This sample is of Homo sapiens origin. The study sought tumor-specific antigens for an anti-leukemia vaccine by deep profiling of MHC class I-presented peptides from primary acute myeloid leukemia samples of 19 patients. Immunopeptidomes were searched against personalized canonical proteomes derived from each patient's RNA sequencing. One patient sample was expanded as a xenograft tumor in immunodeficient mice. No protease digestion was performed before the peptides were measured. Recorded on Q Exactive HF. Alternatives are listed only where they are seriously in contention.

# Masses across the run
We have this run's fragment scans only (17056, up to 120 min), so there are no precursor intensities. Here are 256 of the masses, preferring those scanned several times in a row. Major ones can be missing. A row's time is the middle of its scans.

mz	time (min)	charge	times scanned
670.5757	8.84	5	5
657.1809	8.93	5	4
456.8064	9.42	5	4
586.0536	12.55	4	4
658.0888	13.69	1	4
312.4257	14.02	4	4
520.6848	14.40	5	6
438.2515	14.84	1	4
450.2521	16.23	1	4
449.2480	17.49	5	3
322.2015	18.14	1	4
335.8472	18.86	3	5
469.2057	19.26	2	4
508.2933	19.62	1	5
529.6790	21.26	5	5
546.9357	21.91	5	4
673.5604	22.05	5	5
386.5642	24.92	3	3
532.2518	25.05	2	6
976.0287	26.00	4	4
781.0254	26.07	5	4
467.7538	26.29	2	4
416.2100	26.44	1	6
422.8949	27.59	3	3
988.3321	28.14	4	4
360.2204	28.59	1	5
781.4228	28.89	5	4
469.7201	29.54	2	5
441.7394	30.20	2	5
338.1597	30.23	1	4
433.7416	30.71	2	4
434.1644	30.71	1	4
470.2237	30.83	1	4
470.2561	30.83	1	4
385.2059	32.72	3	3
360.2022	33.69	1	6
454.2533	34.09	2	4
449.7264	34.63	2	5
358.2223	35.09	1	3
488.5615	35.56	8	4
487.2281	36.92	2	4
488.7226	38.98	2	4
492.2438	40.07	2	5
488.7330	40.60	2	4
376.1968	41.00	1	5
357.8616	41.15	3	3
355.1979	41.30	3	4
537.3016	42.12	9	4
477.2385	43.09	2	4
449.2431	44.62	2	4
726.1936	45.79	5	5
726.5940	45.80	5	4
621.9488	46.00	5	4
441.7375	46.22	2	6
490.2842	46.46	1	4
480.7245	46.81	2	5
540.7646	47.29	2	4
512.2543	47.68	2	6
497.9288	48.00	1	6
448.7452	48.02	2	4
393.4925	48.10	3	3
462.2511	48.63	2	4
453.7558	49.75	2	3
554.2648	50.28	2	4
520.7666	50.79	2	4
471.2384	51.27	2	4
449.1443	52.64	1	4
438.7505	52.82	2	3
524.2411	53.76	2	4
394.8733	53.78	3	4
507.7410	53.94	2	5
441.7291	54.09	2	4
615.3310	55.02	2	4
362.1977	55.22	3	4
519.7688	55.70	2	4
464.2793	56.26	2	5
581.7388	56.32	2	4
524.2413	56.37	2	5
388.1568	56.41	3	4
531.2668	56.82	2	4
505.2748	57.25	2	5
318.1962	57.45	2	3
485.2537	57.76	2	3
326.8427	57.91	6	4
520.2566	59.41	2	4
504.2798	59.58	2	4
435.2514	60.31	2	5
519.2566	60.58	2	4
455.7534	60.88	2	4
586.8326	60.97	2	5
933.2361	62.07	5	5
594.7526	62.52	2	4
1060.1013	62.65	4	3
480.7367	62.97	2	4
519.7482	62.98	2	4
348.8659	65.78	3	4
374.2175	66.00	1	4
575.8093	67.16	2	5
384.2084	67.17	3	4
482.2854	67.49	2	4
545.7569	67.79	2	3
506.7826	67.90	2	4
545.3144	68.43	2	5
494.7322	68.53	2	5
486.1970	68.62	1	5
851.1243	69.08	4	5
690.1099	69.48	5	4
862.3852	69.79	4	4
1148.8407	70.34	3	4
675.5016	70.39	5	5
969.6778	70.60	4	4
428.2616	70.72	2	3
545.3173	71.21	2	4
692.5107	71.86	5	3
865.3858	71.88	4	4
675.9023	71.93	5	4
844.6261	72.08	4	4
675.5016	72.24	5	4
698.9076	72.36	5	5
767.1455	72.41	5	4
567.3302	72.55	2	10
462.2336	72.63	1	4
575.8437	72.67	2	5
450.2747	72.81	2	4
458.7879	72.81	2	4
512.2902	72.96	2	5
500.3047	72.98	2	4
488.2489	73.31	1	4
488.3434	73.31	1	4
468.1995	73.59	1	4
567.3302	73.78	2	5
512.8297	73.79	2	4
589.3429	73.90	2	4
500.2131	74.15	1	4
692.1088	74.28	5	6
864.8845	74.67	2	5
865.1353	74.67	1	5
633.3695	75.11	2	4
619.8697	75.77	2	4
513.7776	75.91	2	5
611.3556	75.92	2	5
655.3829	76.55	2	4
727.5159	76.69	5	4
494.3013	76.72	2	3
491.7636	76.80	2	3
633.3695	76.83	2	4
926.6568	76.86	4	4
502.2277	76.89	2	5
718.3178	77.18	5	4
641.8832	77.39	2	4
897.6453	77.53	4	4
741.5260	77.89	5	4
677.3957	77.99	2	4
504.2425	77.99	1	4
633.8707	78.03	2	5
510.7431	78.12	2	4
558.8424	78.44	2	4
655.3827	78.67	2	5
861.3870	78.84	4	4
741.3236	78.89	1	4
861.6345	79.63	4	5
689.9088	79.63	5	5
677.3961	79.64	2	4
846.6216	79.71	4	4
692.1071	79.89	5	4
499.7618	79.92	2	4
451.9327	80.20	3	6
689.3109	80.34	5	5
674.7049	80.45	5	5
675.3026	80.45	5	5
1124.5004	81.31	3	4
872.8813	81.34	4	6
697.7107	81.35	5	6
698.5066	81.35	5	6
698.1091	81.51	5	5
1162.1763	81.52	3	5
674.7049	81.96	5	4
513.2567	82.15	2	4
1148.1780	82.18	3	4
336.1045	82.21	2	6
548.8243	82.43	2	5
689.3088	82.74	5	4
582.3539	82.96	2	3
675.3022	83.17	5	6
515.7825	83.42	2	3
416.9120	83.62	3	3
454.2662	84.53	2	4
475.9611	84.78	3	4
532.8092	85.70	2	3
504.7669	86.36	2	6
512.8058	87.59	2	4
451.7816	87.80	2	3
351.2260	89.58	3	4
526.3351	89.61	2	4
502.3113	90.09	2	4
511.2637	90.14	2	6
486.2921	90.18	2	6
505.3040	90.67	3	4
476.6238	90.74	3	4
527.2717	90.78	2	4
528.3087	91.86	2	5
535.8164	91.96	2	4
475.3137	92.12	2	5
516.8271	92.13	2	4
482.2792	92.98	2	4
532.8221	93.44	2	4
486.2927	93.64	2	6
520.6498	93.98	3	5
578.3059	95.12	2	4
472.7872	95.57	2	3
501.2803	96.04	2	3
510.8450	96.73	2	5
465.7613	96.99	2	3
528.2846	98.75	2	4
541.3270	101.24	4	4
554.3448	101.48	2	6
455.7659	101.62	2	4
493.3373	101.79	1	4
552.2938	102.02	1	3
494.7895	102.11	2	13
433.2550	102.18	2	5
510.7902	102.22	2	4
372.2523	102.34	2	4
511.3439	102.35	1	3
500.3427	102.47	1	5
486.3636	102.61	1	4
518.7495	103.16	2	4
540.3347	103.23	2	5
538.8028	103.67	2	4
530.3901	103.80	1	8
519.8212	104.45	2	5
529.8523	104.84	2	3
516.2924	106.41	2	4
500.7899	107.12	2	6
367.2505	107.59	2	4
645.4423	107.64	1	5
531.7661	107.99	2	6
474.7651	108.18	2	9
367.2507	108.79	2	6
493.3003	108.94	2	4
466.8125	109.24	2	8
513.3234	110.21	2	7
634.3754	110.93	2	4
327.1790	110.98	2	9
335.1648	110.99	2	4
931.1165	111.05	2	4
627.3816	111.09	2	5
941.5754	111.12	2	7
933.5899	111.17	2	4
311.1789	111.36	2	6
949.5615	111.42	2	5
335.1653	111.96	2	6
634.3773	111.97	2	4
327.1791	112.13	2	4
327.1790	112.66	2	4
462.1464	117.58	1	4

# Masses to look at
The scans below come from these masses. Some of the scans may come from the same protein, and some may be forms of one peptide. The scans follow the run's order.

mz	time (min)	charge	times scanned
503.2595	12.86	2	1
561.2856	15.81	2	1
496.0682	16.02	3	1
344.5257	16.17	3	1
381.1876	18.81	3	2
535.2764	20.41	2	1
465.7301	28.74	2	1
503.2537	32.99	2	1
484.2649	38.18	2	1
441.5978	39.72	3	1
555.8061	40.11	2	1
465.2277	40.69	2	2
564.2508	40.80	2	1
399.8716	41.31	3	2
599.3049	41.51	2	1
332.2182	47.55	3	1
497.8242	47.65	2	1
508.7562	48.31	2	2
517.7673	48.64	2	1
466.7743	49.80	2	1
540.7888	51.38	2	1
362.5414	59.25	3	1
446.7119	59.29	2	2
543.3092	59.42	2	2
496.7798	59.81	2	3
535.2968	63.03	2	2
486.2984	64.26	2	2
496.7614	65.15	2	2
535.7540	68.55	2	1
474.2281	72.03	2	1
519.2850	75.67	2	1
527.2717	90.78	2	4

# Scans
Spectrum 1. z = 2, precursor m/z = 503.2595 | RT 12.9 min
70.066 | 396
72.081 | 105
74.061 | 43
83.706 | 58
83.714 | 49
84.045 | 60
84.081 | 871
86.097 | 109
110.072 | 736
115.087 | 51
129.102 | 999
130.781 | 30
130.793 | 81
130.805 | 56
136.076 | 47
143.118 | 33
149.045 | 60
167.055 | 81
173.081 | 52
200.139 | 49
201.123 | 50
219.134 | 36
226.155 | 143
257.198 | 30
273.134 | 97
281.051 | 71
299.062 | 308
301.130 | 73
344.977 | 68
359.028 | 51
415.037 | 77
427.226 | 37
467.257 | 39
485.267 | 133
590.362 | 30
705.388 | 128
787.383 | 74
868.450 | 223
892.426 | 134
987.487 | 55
Interpretation: HYDRSKSL, probability 0.99
Source protein: DNA replication licensing factor MCM6 (MCM6, Q14566)
Matched peaks:
* 219.134 = y2
* 590.362 = y5
* 705.388 = y6
* 868.450 = y7
* 301.130 = b2
* 787.383 = b6
* 201.123 = y2-H2O
* 273.134 = a2
* 84.081 = Imm-K-NH3
* 86.097 = Imm-L/I
* 110.072 = Imm-H
* 136.076 = Imm-Y

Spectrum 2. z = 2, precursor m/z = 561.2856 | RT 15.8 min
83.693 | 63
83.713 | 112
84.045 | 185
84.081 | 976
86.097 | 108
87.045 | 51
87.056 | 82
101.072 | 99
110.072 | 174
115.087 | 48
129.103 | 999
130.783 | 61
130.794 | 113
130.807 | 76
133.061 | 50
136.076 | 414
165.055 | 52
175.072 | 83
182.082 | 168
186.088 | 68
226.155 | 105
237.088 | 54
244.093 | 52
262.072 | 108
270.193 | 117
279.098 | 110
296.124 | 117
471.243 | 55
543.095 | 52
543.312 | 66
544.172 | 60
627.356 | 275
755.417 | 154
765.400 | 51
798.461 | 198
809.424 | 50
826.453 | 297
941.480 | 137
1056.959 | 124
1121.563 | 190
Interpretation: RLKNDQANY, probability 0.90
Source protein: Adenosine deaminase (ADA, P00813)
Matched peaks:
* 182.082 = y1
* 296.124 = y2
* 270.193 = b2
* 627.356 = b5
* 755.417 = b6
* 826.453 = b7
* 279.098 = y2-NH3
* 809.424 = b7-NH3
* 798.461 = a7
* 1121.563 = p
* 84.045 = Imm-Q-NH3
* 84.081 = Imm-K-NH3
* 86.097 = Imm-L/I
* 87.056 = Imm-N
* 101.072 = Imm-Q
* 136.076 = Imm-Y

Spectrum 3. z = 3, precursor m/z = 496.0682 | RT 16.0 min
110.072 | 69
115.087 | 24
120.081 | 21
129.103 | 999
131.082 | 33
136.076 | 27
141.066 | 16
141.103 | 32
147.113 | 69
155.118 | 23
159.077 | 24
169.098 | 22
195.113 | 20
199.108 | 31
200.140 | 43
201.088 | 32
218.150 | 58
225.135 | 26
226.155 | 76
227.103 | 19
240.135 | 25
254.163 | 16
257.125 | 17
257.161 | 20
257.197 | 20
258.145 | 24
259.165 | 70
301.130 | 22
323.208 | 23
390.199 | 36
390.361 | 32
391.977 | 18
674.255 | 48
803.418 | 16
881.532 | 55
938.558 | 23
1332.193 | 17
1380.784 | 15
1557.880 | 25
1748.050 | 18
Interpretation: unassigned

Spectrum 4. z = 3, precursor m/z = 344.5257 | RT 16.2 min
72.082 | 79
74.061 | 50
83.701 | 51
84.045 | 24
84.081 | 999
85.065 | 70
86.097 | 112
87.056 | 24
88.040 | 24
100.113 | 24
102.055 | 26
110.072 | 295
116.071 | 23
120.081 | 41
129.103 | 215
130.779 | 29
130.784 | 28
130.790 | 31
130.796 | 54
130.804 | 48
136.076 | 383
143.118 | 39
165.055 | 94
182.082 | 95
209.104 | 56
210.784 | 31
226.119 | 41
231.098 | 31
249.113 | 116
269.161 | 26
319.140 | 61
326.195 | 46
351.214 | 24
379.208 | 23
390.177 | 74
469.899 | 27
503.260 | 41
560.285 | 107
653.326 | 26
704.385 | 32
Interpretation: KTNKGLAHY, probability 0.99
Source protein: Transcription elongation factor A protein-like 4 (TCEAL4, Q96EI5)
Matched peaks:
* 182.082 = y1
* 319.140 = y2
* 390.177 = y3
* 503.260 = y4
* 560.285 = y5
* 379.208 = int GLAH
* 74.061 = Imm-T
* 84.081 = Imm-K-NH3
* 86.097 = Imm-L/I
* 87.056 = Imm-N
* 110.072 = Imm-H
* 136.076 = Imm-Y

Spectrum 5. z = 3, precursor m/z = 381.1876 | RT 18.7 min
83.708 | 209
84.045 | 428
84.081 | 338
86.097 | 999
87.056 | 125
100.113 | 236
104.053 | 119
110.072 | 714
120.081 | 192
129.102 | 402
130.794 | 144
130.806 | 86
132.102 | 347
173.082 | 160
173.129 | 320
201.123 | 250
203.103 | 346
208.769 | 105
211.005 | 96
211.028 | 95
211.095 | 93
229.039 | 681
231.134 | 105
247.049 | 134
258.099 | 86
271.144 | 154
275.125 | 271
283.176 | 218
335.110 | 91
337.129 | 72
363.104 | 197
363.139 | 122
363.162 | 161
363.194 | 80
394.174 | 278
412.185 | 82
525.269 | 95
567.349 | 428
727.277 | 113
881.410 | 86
Interpretation: HHHLQNNEL, probability 0.99
Source protein: Interferon-related developmental regulator 2 (IFRD2, Q12894)
Matched peaks:
* 132.102 = y1
* 275.125 = b2
* 412.185 = b3
* 525.269 = b4
* 881.410 = b7
* 394.174 = b3-H2O
* 84.045 = Imm-E-H2O
* 86.097 = Imm-L/I
* 87.056 = Imm-N
* 110.072 = Imm-H

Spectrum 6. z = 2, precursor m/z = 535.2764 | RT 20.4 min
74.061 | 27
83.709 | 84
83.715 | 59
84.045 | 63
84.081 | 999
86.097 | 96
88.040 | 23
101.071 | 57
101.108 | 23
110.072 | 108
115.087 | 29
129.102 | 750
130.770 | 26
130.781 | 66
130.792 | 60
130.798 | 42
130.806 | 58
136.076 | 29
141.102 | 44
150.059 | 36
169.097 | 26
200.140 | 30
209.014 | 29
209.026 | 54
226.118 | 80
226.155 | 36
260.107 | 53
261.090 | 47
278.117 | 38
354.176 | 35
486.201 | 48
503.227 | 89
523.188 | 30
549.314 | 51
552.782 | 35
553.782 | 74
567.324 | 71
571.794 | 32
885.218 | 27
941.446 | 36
Interpretation: KTLSHPQQM, probability 0.99
Source protein: Talin-1 (TLN1, Q9Y490)
Matched peaks:
* 150.059 = y1
* 278.117 = y2
* 503.227 = y4
* 941.446 = y8
* 567.324 = b5
* 260.107 = y2-H2O
* 261.090 = y2-NH3
* 486.201 = y4-NH3
* 549.314 = b5-H2O
* 101.108 = a1
* 74.061 = Imm-T
* 84.045 = Imm-Q-NH3
* 84.081 = Imm-K-NH3
* 86.097 = Imm-L/I
* 101.071 = Imm-Q
* 110.072 = Imm-H

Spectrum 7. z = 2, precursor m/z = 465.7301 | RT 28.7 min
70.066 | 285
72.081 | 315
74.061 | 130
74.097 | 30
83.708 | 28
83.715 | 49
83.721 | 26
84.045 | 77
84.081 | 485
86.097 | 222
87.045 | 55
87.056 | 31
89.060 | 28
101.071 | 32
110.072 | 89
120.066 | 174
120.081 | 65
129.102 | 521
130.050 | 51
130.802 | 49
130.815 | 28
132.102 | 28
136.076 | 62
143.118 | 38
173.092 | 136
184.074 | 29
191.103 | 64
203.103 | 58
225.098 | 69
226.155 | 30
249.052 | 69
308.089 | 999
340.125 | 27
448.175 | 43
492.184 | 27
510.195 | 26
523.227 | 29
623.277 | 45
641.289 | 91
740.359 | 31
Interpretation: SHDSTLVAT, probability 0.99
Source protein: Angio-associated migratory cell protein (AAMP, Q13685)
Matched peaks:
* 120.066 = y1
* 191.103 = y2
* 225.098 = b2
* 340.125 = b3
* 641.289 = b6
* 740.359 = b7
* 173.092 = y2-H2O
* 510.195 = b5-H2O
* 623.277 = b6-H2O
* 72.081 = Imm-V
* 74.061 = Imm-T
* 86.097 = Imm-L/I
* 110.072 = Imm-H

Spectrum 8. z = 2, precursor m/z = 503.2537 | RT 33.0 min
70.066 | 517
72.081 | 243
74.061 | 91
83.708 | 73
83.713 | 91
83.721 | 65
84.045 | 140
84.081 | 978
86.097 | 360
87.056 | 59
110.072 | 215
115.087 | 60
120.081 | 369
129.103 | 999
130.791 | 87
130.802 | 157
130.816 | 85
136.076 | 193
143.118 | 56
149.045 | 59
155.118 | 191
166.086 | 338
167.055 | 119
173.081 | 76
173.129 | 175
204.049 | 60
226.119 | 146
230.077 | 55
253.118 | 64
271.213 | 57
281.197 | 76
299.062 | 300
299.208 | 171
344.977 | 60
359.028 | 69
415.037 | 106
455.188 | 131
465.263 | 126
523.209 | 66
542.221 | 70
Interpretation: KVAPQNDSF, probability 0.90
Source protein: Far upstream element-binding protein 1 (FUBP1, Q96AE4)
Matched peaks:
* 166.086 = y1
* 253.118 = y2
* 299.208 = b3
* 281.197 = b3-H2O
* 271.213 = a3
* 455.188 = int PQND
* 542.221 = int PQNDS
* 70.066 = Imm-P
* 72.081 = Imm-V
* 84.045 = Imm-Q-NH3
* 84.081 = Imm-K-NH3
* 87.056 = Imm-N
* 120.081 = Imm-F

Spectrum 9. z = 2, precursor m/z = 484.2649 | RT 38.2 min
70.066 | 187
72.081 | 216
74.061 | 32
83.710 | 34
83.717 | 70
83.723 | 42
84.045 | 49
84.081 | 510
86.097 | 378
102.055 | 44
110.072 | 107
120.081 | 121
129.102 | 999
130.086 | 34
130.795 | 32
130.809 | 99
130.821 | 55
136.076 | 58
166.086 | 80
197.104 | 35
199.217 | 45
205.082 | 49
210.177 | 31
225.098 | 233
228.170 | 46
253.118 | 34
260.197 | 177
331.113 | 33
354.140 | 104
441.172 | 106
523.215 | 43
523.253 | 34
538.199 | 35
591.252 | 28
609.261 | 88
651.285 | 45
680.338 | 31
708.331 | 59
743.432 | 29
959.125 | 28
Interpretation: SHESPAVKL, probability 0.99
Source protein: Cell division cycle 7-related protein kinase (CDC7, O00311)
Matched peaks:
* 260.197 = y2
* 743.432 = y7
* 225.098 = b2
* 354.140 = b3
* 441.172 = b4
* 609.261 = b6
* 708.331 = b7
* 591.252 = b6-H2O
* 197.104 = a2
* 680.338 = a7
* 70.066 = Imm-P
* 72.081 = Imm-V
* 84.045 = Imm-E-H2O
* 84.081 = Imm-K-NH3
* 86.097 = Imm-L/I
* 102.055 = Imm-E
* 110.072 = Imm-H

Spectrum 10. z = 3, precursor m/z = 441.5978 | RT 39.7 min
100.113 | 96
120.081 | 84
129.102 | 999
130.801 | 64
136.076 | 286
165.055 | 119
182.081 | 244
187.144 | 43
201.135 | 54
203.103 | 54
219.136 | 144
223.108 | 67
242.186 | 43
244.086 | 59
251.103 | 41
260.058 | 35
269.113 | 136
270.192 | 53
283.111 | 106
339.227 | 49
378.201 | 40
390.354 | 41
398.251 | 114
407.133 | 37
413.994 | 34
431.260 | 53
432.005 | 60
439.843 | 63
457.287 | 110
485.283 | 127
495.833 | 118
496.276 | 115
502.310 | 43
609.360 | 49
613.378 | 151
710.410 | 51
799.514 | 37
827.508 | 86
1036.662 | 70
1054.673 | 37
Interpretation: RLQSKTIKVSY, probability 0.99
Source protein: ELAV-like protein 1 (ELAVL1, Q15717)
Matched peaks:
* 182.081 = y1
* 269.113 = y2
* 496.276 = y4
* 609.360 = y5
* 710.410 = y6
* 270.192 = b2
* 398.251 = b3
* 485.283 = b4
* 613.378 = b5
* 827.508 = b7
* 1054.673 = b9
* 251.103 = y2-H2O
* 1036.662 = b9-H2O
* 457.287 = a4
* 799.514 = a7
* 136.076 = Imm-Y

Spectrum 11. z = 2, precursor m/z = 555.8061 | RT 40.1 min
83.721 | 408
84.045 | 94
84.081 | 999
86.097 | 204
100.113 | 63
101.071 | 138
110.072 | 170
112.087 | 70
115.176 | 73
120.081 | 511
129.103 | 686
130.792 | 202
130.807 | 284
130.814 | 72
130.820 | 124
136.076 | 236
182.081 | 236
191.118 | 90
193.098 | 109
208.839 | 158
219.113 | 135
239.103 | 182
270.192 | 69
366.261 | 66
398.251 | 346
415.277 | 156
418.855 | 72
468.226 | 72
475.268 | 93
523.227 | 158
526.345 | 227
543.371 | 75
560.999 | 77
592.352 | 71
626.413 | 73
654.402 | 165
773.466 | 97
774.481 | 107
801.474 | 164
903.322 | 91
Interpretation: RLQKQFAGY, probability 0.99
Source protein: Transducin beta-like protein 3 (TBL3, Q12788)
Matched peaks:
* 182.081 = y1
* 239.103 = y2
* 270.192 = b2
* 398.251 = b3
* 526.345 = b4
* 654.402 = b5
* 801.474 = b6
* 626.413 = a5
* 475.268 = int KQFA
* 84.045 = Imm-Q-NH3
* 84.081 = Imm-K-NH3
* 86.097 = Imm-L/I
* 101.071 = Imm-Q
* 112.087 = Imm-R-NH3
* 120.081 = Imm-F
* 136.076 = Imm-Y

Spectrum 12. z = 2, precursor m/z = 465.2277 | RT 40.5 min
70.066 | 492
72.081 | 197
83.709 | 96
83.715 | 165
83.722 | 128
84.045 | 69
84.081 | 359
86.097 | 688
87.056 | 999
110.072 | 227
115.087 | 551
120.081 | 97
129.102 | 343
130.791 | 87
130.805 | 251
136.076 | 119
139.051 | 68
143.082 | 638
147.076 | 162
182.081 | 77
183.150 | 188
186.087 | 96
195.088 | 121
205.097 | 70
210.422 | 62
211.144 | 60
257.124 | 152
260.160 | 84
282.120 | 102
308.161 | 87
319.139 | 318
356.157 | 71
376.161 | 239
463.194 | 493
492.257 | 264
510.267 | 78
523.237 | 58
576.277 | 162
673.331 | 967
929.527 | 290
Interpretation: AANPISGHY, probability 0.99
Source protein: DNA replication licensing factor MCM6 (MCM6, Q14566)
Matched peaks:
* 182.081 = y1
* 319.139 = y2
* 376.161 = y3
* 463.194 = y4
* 576.277 = y5
* 673.331 = y6
* 143.082 = b2
* 257.124 = b3
* 115.087 = a2
* 183.150 = int PI-CO
* 186.087 = int AN
* 195.088 = int GH
* 211.144 = int PI
* 282.120 = int SGH
* 492.257 = int PISGH
* 70.066 = Imm-P
* 86.097 = Imm-L/I
* 87.056 = Imm-N
* 110.072 = Imm-H
* 136.076 = Imm-Y

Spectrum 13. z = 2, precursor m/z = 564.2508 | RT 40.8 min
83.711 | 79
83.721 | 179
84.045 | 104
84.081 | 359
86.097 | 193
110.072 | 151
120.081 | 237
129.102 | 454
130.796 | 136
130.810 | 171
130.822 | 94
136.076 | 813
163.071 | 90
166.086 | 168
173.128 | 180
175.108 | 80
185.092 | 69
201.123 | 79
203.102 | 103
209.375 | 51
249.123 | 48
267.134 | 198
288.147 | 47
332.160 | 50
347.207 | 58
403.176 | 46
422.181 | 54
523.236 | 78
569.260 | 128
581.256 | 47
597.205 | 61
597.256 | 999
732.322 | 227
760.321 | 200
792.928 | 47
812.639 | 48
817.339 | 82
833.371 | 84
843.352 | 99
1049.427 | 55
Interpretation: MRDGHYTTF, probability 0.99
Source protein: Ubiquitin carboxyl-terminal hydrolase 11 (USP11, P51784)
Matched peaks:
* 166.086 = y1
* 267.134 = y2
* 288.147 = b2
* 403.176 = b3
* 597.256 = b5
* 760.321 = b6
* 249.123 = y2-H2O
* 843.352 = b7-H2O
* 422.181 = b7-H2O++
* 569.260 = a5
* 732.322 = a6
* 175.108 = int TT-CO
* 185.092 = int TT-H2O
* 203.102 = int TT
* 110.072 = Imm-H
* 120.081 = Imm-F
* 136.076 = Imm-Y

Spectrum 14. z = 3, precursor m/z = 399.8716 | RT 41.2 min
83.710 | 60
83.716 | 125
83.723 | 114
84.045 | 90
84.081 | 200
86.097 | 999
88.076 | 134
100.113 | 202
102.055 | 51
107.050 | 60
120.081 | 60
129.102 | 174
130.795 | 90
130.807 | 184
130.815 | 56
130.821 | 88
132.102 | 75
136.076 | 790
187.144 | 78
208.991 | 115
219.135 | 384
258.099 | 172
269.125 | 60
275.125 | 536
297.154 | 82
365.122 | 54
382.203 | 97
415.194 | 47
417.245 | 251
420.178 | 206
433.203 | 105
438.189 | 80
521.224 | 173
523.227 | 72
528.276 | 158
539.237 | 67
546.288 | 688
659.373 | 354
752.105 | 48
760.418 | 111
Interpretation: HHYTIEREL, probability 0.99
Source protein: Tyrosine-protein kinase SYK (SYK, P43405)
Matched peaks:
* 132.102 = y1
* 417.245 = y3
* 546.288 = y4
* 659.373 = y5
* 760.418 = y6
* 275.125 = b2
* 438.189 = b3
* 539.237 = b4
* 528.276 = y4-H2O
* 420.178 = b3-H2O
* 521.224 = b4-H2O
* 415.194 = int ERE
* 84.045 = Imm-E-H2O
* 86.097 = Imm-L/I
* 102.055 = Imm-E
* 136.076 = Imm-Y

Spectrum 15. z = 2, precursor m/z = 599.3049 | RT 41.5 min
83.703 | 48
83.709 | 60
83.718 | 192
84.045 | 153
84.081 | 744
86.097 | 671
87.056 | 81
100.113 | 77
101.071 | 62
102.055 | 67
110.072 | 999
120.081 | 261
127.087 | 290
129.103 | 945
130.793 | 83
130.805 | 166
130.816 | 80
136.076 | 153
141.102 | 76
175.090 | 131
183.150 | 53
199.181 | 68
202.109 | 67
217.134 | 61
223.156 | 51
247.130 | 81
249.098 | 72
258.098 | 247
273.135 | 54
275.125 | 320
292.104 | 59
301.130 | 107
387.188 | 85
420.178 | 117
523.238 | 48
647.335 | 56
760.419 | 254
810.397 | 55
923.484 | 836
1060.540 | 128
Interpretation: HHYTIEREL, probability 0.90
Source protein: Tyrosine-protein kinase SYK (SYK, P43405)
Matched peaks:
* 760.419 = y6
* 923.484 = y7
* 1060.540 = y8
* 275.125 = b2
* 420.178 = b3-H2O
* 247.130 = a2
* 273.135 = int HY-CO
* 301.130 = int HY
* 84.045 = Imm-E-H2O
* 86.097 = Imm-L/I
* 102.055 = Imm-E
* 110.072 = Imm-H
* 136.076 = Imm-Y

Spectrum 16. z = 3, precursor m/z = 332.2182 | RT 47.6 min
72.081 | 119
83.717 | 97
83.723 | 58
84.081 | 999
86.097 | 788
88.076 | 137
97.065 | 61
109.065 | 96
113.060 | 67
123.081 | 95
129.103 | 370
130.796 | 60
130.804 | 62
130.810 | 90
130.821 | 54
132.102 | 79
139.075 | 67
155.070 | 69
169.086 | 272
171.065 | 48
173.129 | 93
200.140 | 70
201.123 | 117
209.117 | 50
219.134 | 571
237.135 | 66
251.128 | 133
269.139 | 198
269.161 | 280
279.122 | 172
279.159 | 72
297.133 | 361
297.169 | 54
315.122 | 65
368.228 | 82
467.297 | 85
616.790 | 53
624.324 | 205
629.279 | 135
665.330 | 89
Interpretation: KSAKIVVHL, probability 0.90; KSILGKVHL, probability 0.05
Different peptides fit this precursor.
Source protein: Vacuolar protein-sorting-associated protein 36 (VPS36, Q86VN1)
Matched peaks (first sequence):
* 132.102 = y1
* 269.161 = y2
* 368.228 = y3
* 467.297 = y4
* 72.081 = Imm-V
* 84.081 = Imm-K-NH3
* 86.097 = Imm-L/I

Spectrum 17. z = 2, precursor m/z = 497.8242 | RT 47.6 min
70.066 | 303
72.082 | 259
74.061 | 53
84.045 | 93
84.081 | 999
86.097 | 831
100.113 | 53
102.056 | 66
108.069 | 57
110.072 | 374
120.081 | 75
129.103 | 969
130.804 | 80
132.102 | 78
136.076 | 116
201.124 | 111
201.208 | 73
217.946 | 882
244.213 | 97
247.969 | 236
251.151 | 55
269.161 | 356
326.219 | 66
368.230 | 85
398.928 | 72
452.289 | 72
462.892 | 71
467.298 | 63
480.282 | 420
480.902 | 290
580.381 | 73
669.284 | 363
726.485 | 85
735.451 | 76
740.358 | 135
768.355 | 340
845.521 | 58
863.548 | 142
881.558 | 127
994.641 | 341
The same neutral mass as scan 16, at another charge and at about the same time. Shared peaks include scan 16's y1, y2, y3 and y4.
Interpretation: KSAKIVVHL, probability 0.98
Source protein: Vacuolar protein-sorting-associated protein 36 (VPS36, Q86VN1)
Matched peaks:
* 132.102 = y1
* 269.161 = y2
* 368.230 = y3
* 467.298 = y4
* 580.381 = y5
* 726.485 = b7
* 863.548 = b8
* 251.151 = y2-H2O
* 994.641 = p
* 72.082 = Imm-V
* 84.081 = Imm-K-NH3
* 86.097 = Imm-L/I
* 110.072 = Imm-H

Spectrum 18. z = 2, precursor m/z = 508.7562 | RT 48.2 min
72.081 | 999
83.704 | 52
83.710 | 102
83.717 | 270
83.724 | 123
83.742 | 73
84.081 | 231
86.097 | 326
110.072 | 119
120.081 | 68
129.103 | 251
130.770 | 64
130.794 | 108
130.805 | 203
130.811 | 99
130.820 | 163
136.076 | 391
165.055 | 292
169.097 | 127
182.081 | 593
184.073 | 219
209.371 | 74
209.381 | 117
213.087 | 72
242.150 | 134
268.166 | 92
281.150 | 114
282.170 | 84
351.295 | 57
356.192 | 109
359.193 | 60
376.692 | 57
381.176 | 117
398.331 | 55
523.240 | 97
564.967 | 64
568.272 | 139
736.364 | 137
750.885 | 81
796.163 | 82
Interpretation: IQNPDPAVY, probability 0.99
Source protein: T cell receptor alpha chain constant (TRAC, P01848) (or a close relative)
Matched peaks:
* 182.081 = y1
* 281.150 = y2
* 242.150 = b2
* 356.192 = b3
* 568.272 = b5
* 736.364 = b7
* 169.097 = int PA
* 213.087 = int PD
* 268.166 = int PAV
* 381.176 = int PDPA
* 72.081 = Imm-V
* 86.097 = Imm-L/I
* 136.076 = Imm-Y

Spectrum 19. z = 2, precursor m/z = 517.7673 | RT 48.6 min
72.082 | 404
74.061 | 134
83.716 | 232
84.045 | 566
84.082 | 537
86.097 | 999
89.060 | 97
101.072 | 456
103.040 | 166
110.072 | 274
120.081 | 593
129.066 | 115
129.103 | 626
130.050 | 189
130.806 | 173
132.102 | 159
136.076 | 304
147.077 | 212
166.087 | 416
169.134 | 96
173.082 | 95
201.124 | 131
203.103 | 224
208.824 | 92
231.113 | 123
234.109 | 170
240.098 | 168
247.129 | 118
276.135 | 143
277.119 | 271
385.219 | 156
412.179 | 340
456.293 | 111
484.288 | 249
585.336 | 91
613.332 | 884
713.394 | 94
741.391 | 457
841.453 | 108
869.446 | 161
Interpretation: IRDVEQQF, probability 0.99
Source protein: DNA replication licensing factor MCM6 (MCM6, Q14566)
Matched peaks:
* 166.087 = y1
* 385.219 = b3
* 484.288 = b4
* 613.332 = b5
* 741.391 = b6
* 869.446 = b7
* 276.135 = y2-H2O
* 277.119 = y2-NH3
* 456.293 = a4
* 585.336 = a5
* 713.394 = a6
* 841.453 = a7
* 72.082 = Imm-V
* 84.045 = Imm-E-H2O
* 86.097 = Imm-L/I
* 101.072 = Imm-Q
* 120.081 = Imm-F

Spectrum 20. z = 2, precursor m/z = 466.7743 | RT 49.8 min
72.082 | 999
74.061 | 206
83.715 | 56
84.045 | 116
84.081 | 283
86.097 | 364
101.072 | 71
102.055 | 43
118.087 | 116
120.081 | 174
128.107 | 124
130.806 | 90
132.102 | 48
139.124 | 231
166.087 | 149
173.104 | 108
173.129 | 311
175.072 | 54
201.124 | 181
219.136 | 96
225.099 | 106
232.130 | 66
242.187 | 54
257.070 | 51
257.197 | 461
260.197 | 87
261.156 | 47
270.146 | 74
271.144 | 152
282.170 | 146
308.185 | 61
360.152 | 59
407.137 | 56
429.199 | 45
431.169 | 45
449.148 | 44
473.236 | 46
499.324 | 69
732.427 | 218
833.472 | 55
Interpretation: VTSSGQIKL, probability 0.99
Source protein: Cyclin-dependent kinase 6 (CDK6, Q00534)
Matched peaks:
* 132.102 = y1
* 260.197 = y2
* 732.427 = y7
* 833.472 = y8
* 201.124 = b2
* 242.187 = y2-H2O
* 270.146 = b3-H2O
* 173.129 = a2
* 175.072 = int SS
* 360.152 = int SSGQ
* 72.082 = Imm-V
* 74.061 = Imm-T
* 84.045 = Imm-Q-NH3
* 84.081 = Imm-K-NH3
* 86.097 = Imm-L/I
* 101.072 = Imm-Q

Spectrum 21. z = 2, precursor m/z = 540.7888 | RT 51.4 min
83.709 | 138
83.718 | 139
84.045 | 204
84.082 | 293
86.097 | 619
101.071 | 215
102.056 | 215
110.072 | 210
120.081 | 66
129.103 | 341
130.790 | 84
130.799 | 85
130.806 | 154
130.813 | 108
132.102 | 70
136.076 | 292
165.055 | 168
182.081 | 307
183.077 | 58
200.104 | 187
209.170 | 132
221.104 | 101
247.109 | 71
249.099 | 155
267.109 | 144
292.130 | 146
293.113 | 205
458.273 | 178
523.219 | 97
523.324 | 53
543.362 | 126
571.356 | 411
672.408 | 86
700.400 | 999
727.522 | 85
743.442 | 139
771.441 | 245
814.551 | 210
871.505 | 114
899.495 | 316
Interpretation: RTSIIEAQY, probability 0.99
Source protein: Protein RRP5 homolog (PDCD11, Q14690)
Matched peaks:
* 182.081 = y1
* 458.273 = b4
* 571.356 = b5
* 700.400 = b6
* 771.441 = b7
* 899.495 = b8
* 292.130 = y2-H2O
* 293.113 = y2-NH3
* 543.362 = a5
* 672.408 = a6
* 743.442 = a7
* 871.505 = a8
* 200.104 = int AQ
* 84.045 = Imm-E-H2O
* 86.097 = Imm-L/I
* 101.071 = Imm-Q
* 102.056 = Imm-E
* 136.076 = Imm-Y

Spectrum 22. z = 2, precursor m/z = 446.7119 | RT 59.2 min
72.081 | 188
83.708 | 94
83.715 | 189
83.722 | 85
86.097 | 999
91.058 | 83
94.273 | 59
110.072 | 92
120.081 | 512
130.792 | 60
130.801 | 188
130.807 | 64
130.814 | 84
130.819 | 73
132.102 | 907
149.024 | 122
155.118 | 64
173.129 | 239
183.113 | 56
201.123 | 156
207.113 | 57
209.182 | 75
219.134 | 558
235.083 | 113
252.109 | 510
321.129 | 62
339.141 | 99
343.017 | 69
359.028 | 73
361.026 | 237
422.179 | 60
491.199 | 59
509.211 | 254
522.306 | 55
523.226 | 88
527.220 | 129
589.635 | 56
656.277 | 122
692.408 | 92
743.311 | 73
Interpretation: NHSTSFSL, probability 0.99
Source protein: MAP kinase-activating death domain protein (MADD, Q8WXG6)
Matched peaks:
* 132.102 = y1
* 219.134 = y2
* 252.109 = b2
* 339.141 = b3
* 527.220 = b5
* 201.123 = y2-H2O
* 235.083 = b2-NH3
* 321.129 = b3-H2O
* 422.179 = b4-H2O
* 509.211 = b5-H2O
* 656.277 = b6-H2O
* 743.311 = b7-H2O
* 86.097 = Imm-L/I
* 110.072 = Imm-H
* 120.081 = Imm-F

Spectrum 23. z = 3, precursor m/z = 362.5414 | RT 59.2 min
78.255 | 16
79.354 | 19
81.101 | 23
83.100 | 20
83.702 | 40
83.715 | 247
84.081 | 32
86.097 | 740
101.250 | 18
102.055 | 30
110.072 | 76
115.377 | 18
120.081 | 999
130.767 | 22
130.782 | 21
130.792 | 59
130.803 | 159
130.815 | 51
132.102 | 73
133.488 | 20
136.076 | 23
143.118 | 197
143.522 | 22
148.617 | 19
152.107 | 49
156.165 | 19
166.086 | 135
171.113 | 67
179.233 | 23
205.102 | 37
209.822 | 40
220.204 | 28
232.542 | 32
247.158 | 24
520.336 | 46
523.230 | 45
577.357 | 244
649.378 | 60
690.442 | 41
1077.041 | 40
Interpretation: AVLRHLETF, probability 0.95
Source protein: Cyclin-dependent kinase 6 (CDK6, Q00534)
Matched peaks:
* 166.086 = y1
* 171.113 = b2
* 577.357 = b5
* 690.442 = b6
* 143.118 = a2
* 520.336 = int LRHL
* 86.097 = Imm-L/I
* 102.055 = Imm-E
* 110.072 = Imm-H
* 120.081 = Imm-F

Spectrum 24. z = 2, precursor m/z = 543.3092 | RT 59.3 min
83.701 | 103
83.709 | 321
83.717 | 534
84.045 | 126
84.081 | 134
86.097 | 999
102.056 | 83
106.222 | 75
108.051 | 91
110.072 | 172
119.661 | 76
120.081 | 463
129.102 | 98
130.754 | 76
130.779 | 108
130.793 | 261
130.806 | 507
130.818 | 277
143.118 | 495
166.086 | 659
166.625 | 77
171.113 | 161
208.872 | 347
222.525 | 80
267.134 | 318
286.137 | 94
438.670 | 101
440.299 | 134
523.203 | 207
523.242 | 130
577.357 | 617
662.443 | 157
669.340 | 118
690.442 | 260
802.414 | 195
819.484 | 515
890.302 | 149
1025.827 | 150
Same neutral mass as scan 23, at another charge and at about the same time. The peaks in common include that scan's b2, b5, b6 and y1.
Interpretation: AVLRHLETF, probability 0.99
Source protein: Cyclin-dependent kinase 6 (CDK6, Q00534)
Matched peaks:
* 166.086 = y1
* 267.134 = y2
* 802.414 = y6
* 171.113 = b2
* 440.299 = b4
* 577.357 = b5
* 690.442 = b6
* 819.484 = b7
* 143.118 = a2
* 662.443 = a6
* 84.045 = Imm-E-H2O
* 86.097 = Imm-L/I
* 102.056 = Imm-E
* 110.072 = Imm-H
* 120.081 = Imm-F

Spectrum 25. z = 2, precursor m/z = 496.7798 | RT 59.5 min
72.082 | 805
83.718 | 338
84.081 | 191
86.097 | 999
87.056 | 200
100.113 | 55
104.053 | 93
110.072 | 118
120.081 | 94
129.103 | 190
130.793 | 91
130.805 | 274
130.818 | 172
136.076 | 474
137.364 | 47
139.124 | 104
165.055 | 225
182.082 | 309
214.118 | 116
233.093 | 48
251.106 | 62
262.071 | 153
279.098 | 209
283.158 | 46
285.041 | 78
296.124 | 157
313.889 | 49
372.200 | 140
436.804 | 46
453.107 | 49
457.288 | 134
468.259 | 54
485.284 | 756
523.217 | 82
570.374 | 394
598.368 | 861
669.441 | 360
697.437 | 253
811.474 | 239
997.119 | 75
Interpretation: RTNLIVNY, probability 0.90
Source protein: ELAV-like protein 1 (ELAVL1, Q15717)
Matched peaks:
* 182.082 = y1
* 296.124 = y2
* 372.200 = b3
* 485.284 = b4
* 598.368 = b5
* 697.437 = b6
* 811.474 = b7
* 279.098 = y2-NH3
* 468.259 = b4-NH3
* 457.288 = a4
* 570.374 = a5
* 669.441 = a6
* 214.118 = int VN
* 72.082 = Imm-V
* 86.097 = Imm-L/I
* 87.056 = Imm-N
* 136.076 = Imm-Y

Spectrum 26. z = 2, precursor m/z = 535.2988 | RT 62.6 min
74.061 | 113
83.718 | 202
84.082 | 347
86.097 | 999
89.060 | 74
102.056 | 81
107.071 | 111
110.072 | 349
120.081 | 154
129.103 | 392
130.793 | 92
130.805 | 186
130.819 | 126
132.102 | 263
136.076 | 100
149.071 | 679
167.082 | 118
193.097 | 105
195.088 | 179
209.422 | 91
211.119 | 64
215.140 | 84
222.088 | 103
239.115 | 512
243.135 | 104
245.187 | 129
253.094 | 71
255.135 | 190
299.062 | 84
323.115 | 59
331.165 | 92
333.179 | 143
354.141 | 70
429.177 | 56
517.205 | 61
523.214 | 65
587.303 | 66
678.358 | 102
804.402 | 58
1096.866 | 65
Interpretation: THDTKIELL, probability 0.99
Source protein: Cell division cycle 7-related protein kinase (CDC7, O00311)
Matched peaks:
* 132.102 = y1
* 245.187 = y2
* 239.115 = b2
* 354.141 = b3
* 678.358 = b6-H2O
* 74.061 = a1
* 211.119 = a2
* 84.082 = Imm-K-NH3
* 86.097 = Imm-L/I
* 102.056 = Imm-E
* 110.072 = Imm-H

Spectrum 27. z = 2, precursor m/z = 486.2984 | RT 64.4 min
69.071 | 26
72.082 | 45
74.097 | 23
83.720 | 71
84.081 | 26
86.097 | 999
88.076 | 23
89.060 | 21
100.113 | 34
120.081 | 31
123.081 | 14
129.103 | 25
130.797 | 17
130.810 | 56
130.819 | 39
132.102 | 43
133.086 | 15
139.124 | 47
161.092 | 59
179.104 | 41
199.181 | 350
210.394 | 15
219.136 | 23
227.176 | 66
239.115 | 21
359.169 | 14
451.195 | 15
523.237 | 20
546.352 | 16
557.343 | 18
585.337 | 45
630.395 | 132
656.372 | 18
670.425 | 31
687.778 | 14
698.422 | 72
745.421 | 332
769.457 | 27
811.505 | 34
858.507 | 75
Interpretation: ILDSRLIAA, probability 0.99
Source protein: Chromobox protein homolog 6 (CBX6, O95503)
Matched peaks:
* 161.092 = y2
* 630.395 = y6
* 745.421 = y7
* 858.507 = y8
* 227.176 = b2
* 585.337 = b5
* 698.422 = b6
* 811.505 = b7
* 199.181 = a2
* 557.343 = a5
* 670.425 = a6
* 359.169 = int DSR
* 86.097 = Imm-L/I

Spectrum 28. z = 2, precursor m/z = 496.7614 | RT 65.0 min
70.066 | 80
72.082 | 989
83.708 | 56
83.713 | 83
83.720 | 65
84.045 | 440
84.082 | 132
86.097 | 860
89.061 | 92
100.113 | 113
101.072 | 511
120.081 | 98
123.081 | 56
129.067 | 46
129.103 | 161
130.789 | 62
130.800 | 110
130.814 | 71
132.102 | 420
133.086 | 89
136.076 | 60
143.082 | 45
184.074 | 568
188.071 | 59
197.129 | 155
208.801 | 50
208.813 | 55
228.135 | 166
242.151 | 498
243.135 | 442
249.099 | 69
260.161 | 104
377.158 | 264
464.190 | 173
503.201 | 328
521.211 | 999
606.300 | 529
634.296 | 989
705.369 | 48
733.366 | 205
Interpretation: [Gln->pyro-Glu]-QHQSGIVQL, probability 0.99
Source protein: Angio-associated migratory cell protein (AAMP, Q13685)
Matched peaks:
* 132.102 = y1
* 260.161 = y2
* 249.099 = b2
* 377.158 = b3
* 464.190 = b4
* 521.211 = b5
* 634.296 = b6
* 733.366 = b7
* 242.151 = y2-H2O
* 243.135 = y2-NH3
* 503.201 = b5-H2O
* 84.045 = a1
* 606.300 = a6
* 705.369 = a7
* 228.135 = int VQ
* 72.082 = Imm-V
* 86.097 = Imm-L/I
* 101.072 = Imm-Q

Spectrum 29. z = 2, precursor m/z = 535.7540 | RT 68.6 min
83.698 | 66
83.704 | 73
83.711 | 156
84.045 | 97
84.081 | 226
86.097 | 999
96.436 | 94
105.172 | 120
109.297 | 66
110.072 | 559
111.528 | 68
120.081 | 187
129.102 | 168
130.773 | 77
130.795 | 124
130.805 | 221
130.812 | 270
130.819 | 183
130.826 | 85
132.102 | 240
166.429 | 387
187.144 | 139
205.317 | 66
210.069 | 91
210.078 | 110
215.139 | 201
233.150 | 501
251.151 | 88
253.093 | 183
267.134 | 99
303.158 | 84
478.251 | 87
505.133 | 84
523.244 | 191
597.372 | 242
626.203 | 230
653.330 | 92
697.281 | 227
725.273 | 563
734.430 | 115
Interpretation: DHDEEVITL, probability 0.99
Source protein: Phospholipid-transporting ATPase VA (ATP10A, O60312)
Matched peaks:
* 132.102 = y1
* 233.150 = y2
* 253.093 = b2
* 626.203 = b5
* 725.273 = b6
* 215.139 = y2-H2O
* 697.281 = a6
* 84.045 = Imm-E-H2O
* 86.097 = Imm-L/I
* 110.072 = Imm-H

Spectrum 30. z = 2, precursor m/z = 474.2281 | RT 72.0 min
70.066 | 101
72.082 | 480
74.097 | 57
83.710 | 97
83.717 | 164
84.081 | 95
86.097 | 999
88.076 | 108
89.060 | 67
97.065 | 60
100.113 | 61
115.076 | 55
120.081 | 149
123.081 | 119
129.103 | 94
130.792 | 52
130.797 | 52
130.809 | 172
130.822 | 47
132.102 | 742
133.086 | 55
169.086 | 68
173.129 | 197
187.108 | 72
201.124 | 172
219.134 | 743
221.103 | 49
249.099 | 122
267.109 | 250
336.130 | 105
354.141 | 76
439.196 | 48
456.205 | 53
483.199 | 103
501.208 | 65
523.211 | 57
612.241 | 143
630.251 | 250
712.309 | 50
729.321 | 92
Interpretation: EHSFEVSL, probability 0.99
Source protein: Cell division cycle and apoptosis regulator protein 1 (CCAR1, Q8IX12)
Matched peaks:
* 132.102 = y1
* 219.134 = y2
* 267.109 = b2
* 354.141 = b3
* 501.208 = b4
* 630.251 = b5
* 729.321 = b6
* 201.124 = y2-H2O
* 249.099 = b2-H2O
* 336.130 = b3-H2O
* 483.199 = b4-H2O
* 612.241 = b5-H2O
* 187.108 = int VS
* 72.082 = Imm-V
* 86.097 = Imm-L/I
* 120.081 = Imm-F

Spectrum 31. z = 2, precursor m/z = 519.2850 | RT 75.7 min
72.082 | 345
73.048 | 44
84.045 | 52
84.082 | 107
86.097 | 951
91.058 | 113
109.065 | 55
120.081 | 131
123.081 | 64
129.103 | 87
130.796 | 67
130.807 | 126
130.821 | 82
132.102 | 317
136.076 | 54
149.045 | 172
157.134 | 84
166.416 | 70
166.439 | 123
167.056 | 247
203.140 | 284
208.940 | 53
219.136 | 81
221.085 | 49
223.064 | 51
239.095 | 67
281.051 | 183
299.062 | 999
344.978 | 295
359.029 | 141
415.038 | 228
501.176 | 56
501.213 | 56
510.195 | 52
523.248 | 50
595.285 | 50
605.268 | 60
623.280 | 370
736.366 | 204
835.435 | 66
Interpretation: EHENIIVAI, probability 0.99
Source protein: C-Maf-inducing protein (CMIP, Q8IY22)
Matched peaks:
* 132.102 = y1
* 203.140 = y2
* 510.195 = b4
* 623.280 = b5
* 736.366 = b6
* 835.435 = b7
* 605.268 = b5-H2O
* 595.285 = a5
* 72.082 = Imm-V
* 84.045 = Imm-E-H2O
* 86.097 = Imm-L/I

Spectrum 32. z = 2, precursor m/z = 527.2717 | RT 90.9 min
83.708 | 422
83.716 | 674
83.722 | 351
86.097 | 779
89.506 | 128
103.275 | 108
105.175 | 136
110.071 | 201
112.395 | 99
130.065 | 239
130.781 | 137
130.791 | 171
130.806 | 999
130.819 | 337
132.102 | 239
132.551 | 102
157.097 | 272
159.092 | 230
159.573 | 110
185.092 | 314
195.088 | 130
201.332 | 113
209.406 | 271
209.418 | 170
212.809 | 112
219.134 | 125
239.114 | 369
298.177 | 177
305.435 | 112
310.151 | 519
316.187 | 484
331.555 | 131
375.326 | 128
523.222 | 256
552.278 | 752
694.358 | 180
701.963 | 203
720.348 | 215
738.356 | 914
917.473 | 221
Interpretation: THALEWPSL, probability 0.99
Source protein: Histone-binding protein RBBP4 (RBBP4, Q09028)
Matched peaks:
* 132.102 = y1
* 219.134 = y2
* 316.187 = y3
* 239.114 = b2
* 310.151 = b3
* 552.278 = b5
* 738.356 = b6
* 298.177 = y3-H2O
* 720.348 = b6-H2O
* 157.097 = int PS-CO
* 185.092 = int PS
* 86.097 = Imm-L/I
* 110.071 = Imm-H
* 159.092 = Imm-W

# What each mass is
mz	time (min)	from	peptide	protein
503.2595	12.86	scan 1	HYDRSKSL	MCM6
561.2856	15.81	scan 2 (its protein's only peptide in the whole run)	RLKNDQANY	ADA (rests on one peptide)
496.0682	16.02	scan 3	unknown	-
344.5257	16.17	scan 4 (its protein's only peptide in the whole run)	KTNKGLAHY	TCEAL4 (rests on one peptide)
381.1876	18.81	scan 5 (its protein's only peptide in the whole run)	HHHLQNNEL	IFRD2 (rests on one peptide)
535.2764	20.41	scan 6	KTLSHPQQM	TLN1
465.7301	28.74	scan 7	SHDSTLVAT	AAMP
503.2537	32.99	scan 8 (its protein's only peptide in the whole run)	KVAPQNDSF	FUBP1 (rests on one peptide)
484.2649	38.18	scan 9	SHESPAVKL	CDC7
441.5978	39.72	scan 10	RLQSKTIKVSY	ELAVL1
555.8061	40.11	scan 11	RLQKQFAGY	TBL3
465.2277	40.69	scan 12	AANPISGHY	MCM6
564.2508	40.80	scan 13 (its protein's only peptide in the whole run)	MRDGHYTTF	USP11 (rests on one peptide)
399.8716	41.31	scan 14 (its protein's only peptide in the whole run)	HHYTIEREL	SYK (rests on one peptide)
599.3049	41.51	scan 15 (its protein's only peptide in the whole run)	HHYTIEREL	SYK (rests on one peptide)
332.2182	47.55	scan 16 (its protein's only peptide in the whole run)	KSAKIVVHL	VPS36 (rests on one peptide)
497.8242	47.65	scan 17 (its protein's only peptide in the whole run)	KSAKIVVHL	VPS36 (rests on one peptide)
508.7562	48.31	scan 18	IQNPDPAVY	TRAC (or a close relative)
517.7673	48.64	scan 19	IRDVEQQF	MCM6
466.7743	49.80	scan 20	VTSSGQIKL	CDK6
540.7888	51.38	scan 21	RTSIIEAQY	PDCD11
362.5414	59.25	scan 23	AVLRHLETF	CDK6
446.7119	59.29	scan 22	NHSTSFSL	MADD
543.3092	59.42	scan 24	AVLRHLETF	CDK6
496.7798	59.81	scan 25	RTNLIVNY	ELAVL1
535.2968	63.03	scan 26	THDTKIELL	CDC7
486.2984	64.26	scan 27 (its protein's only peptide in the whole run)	ILDSRLIAA	CBX6 (rests on one peptide)
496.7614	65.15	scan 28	[Gln->pyro-Glu]-QHQSGIVQL	AAMP
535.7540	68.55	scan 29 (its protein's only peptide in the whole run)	DHDEEVITL	ATP10A (rests on one peptide)
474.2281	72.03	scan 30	EHSFEVSL	CCAR1
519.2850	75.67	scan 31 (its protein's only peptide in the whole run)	EHENIIVAI	CMIP (rests on one peptide)
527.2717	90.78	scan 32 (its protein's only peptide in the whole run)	THALEWPSL	RBBP4 (rests on one peptide)

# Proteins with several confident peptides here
- Scans 1, 12 and 19: 3 peptides of DNA replication licensing factor MCM6 (MCM6, Q14566). These scans cover residues 165-172 and 502-516 of its 821 residues.
- Scans 7 and 28: 2 peptides of Angio-associated migratory cell protein (AAMP, Q13685). These scans cover residues 143-151 and 356-364 of its 434 residues.
- Scans 9 and 26: 2 peptides of Cell division cycle 7-related protein kinase (CDC7, O00311). These scans cover residues 203-211 and 299-307 of its 574 residues.
- Scans 10 and 25: 2 peptides of ELAV-like protein 1 (ELAVL1, Q15717). These scans cover residues 19-26 and 85-95 of its 326 residues.
- Scans 20, 23 and 24: 2 peptides of Cyclin-dependent kinase 6 (CDK6, Q00534). These scans cover residues 63-71 and 153-161 of its 326 residues.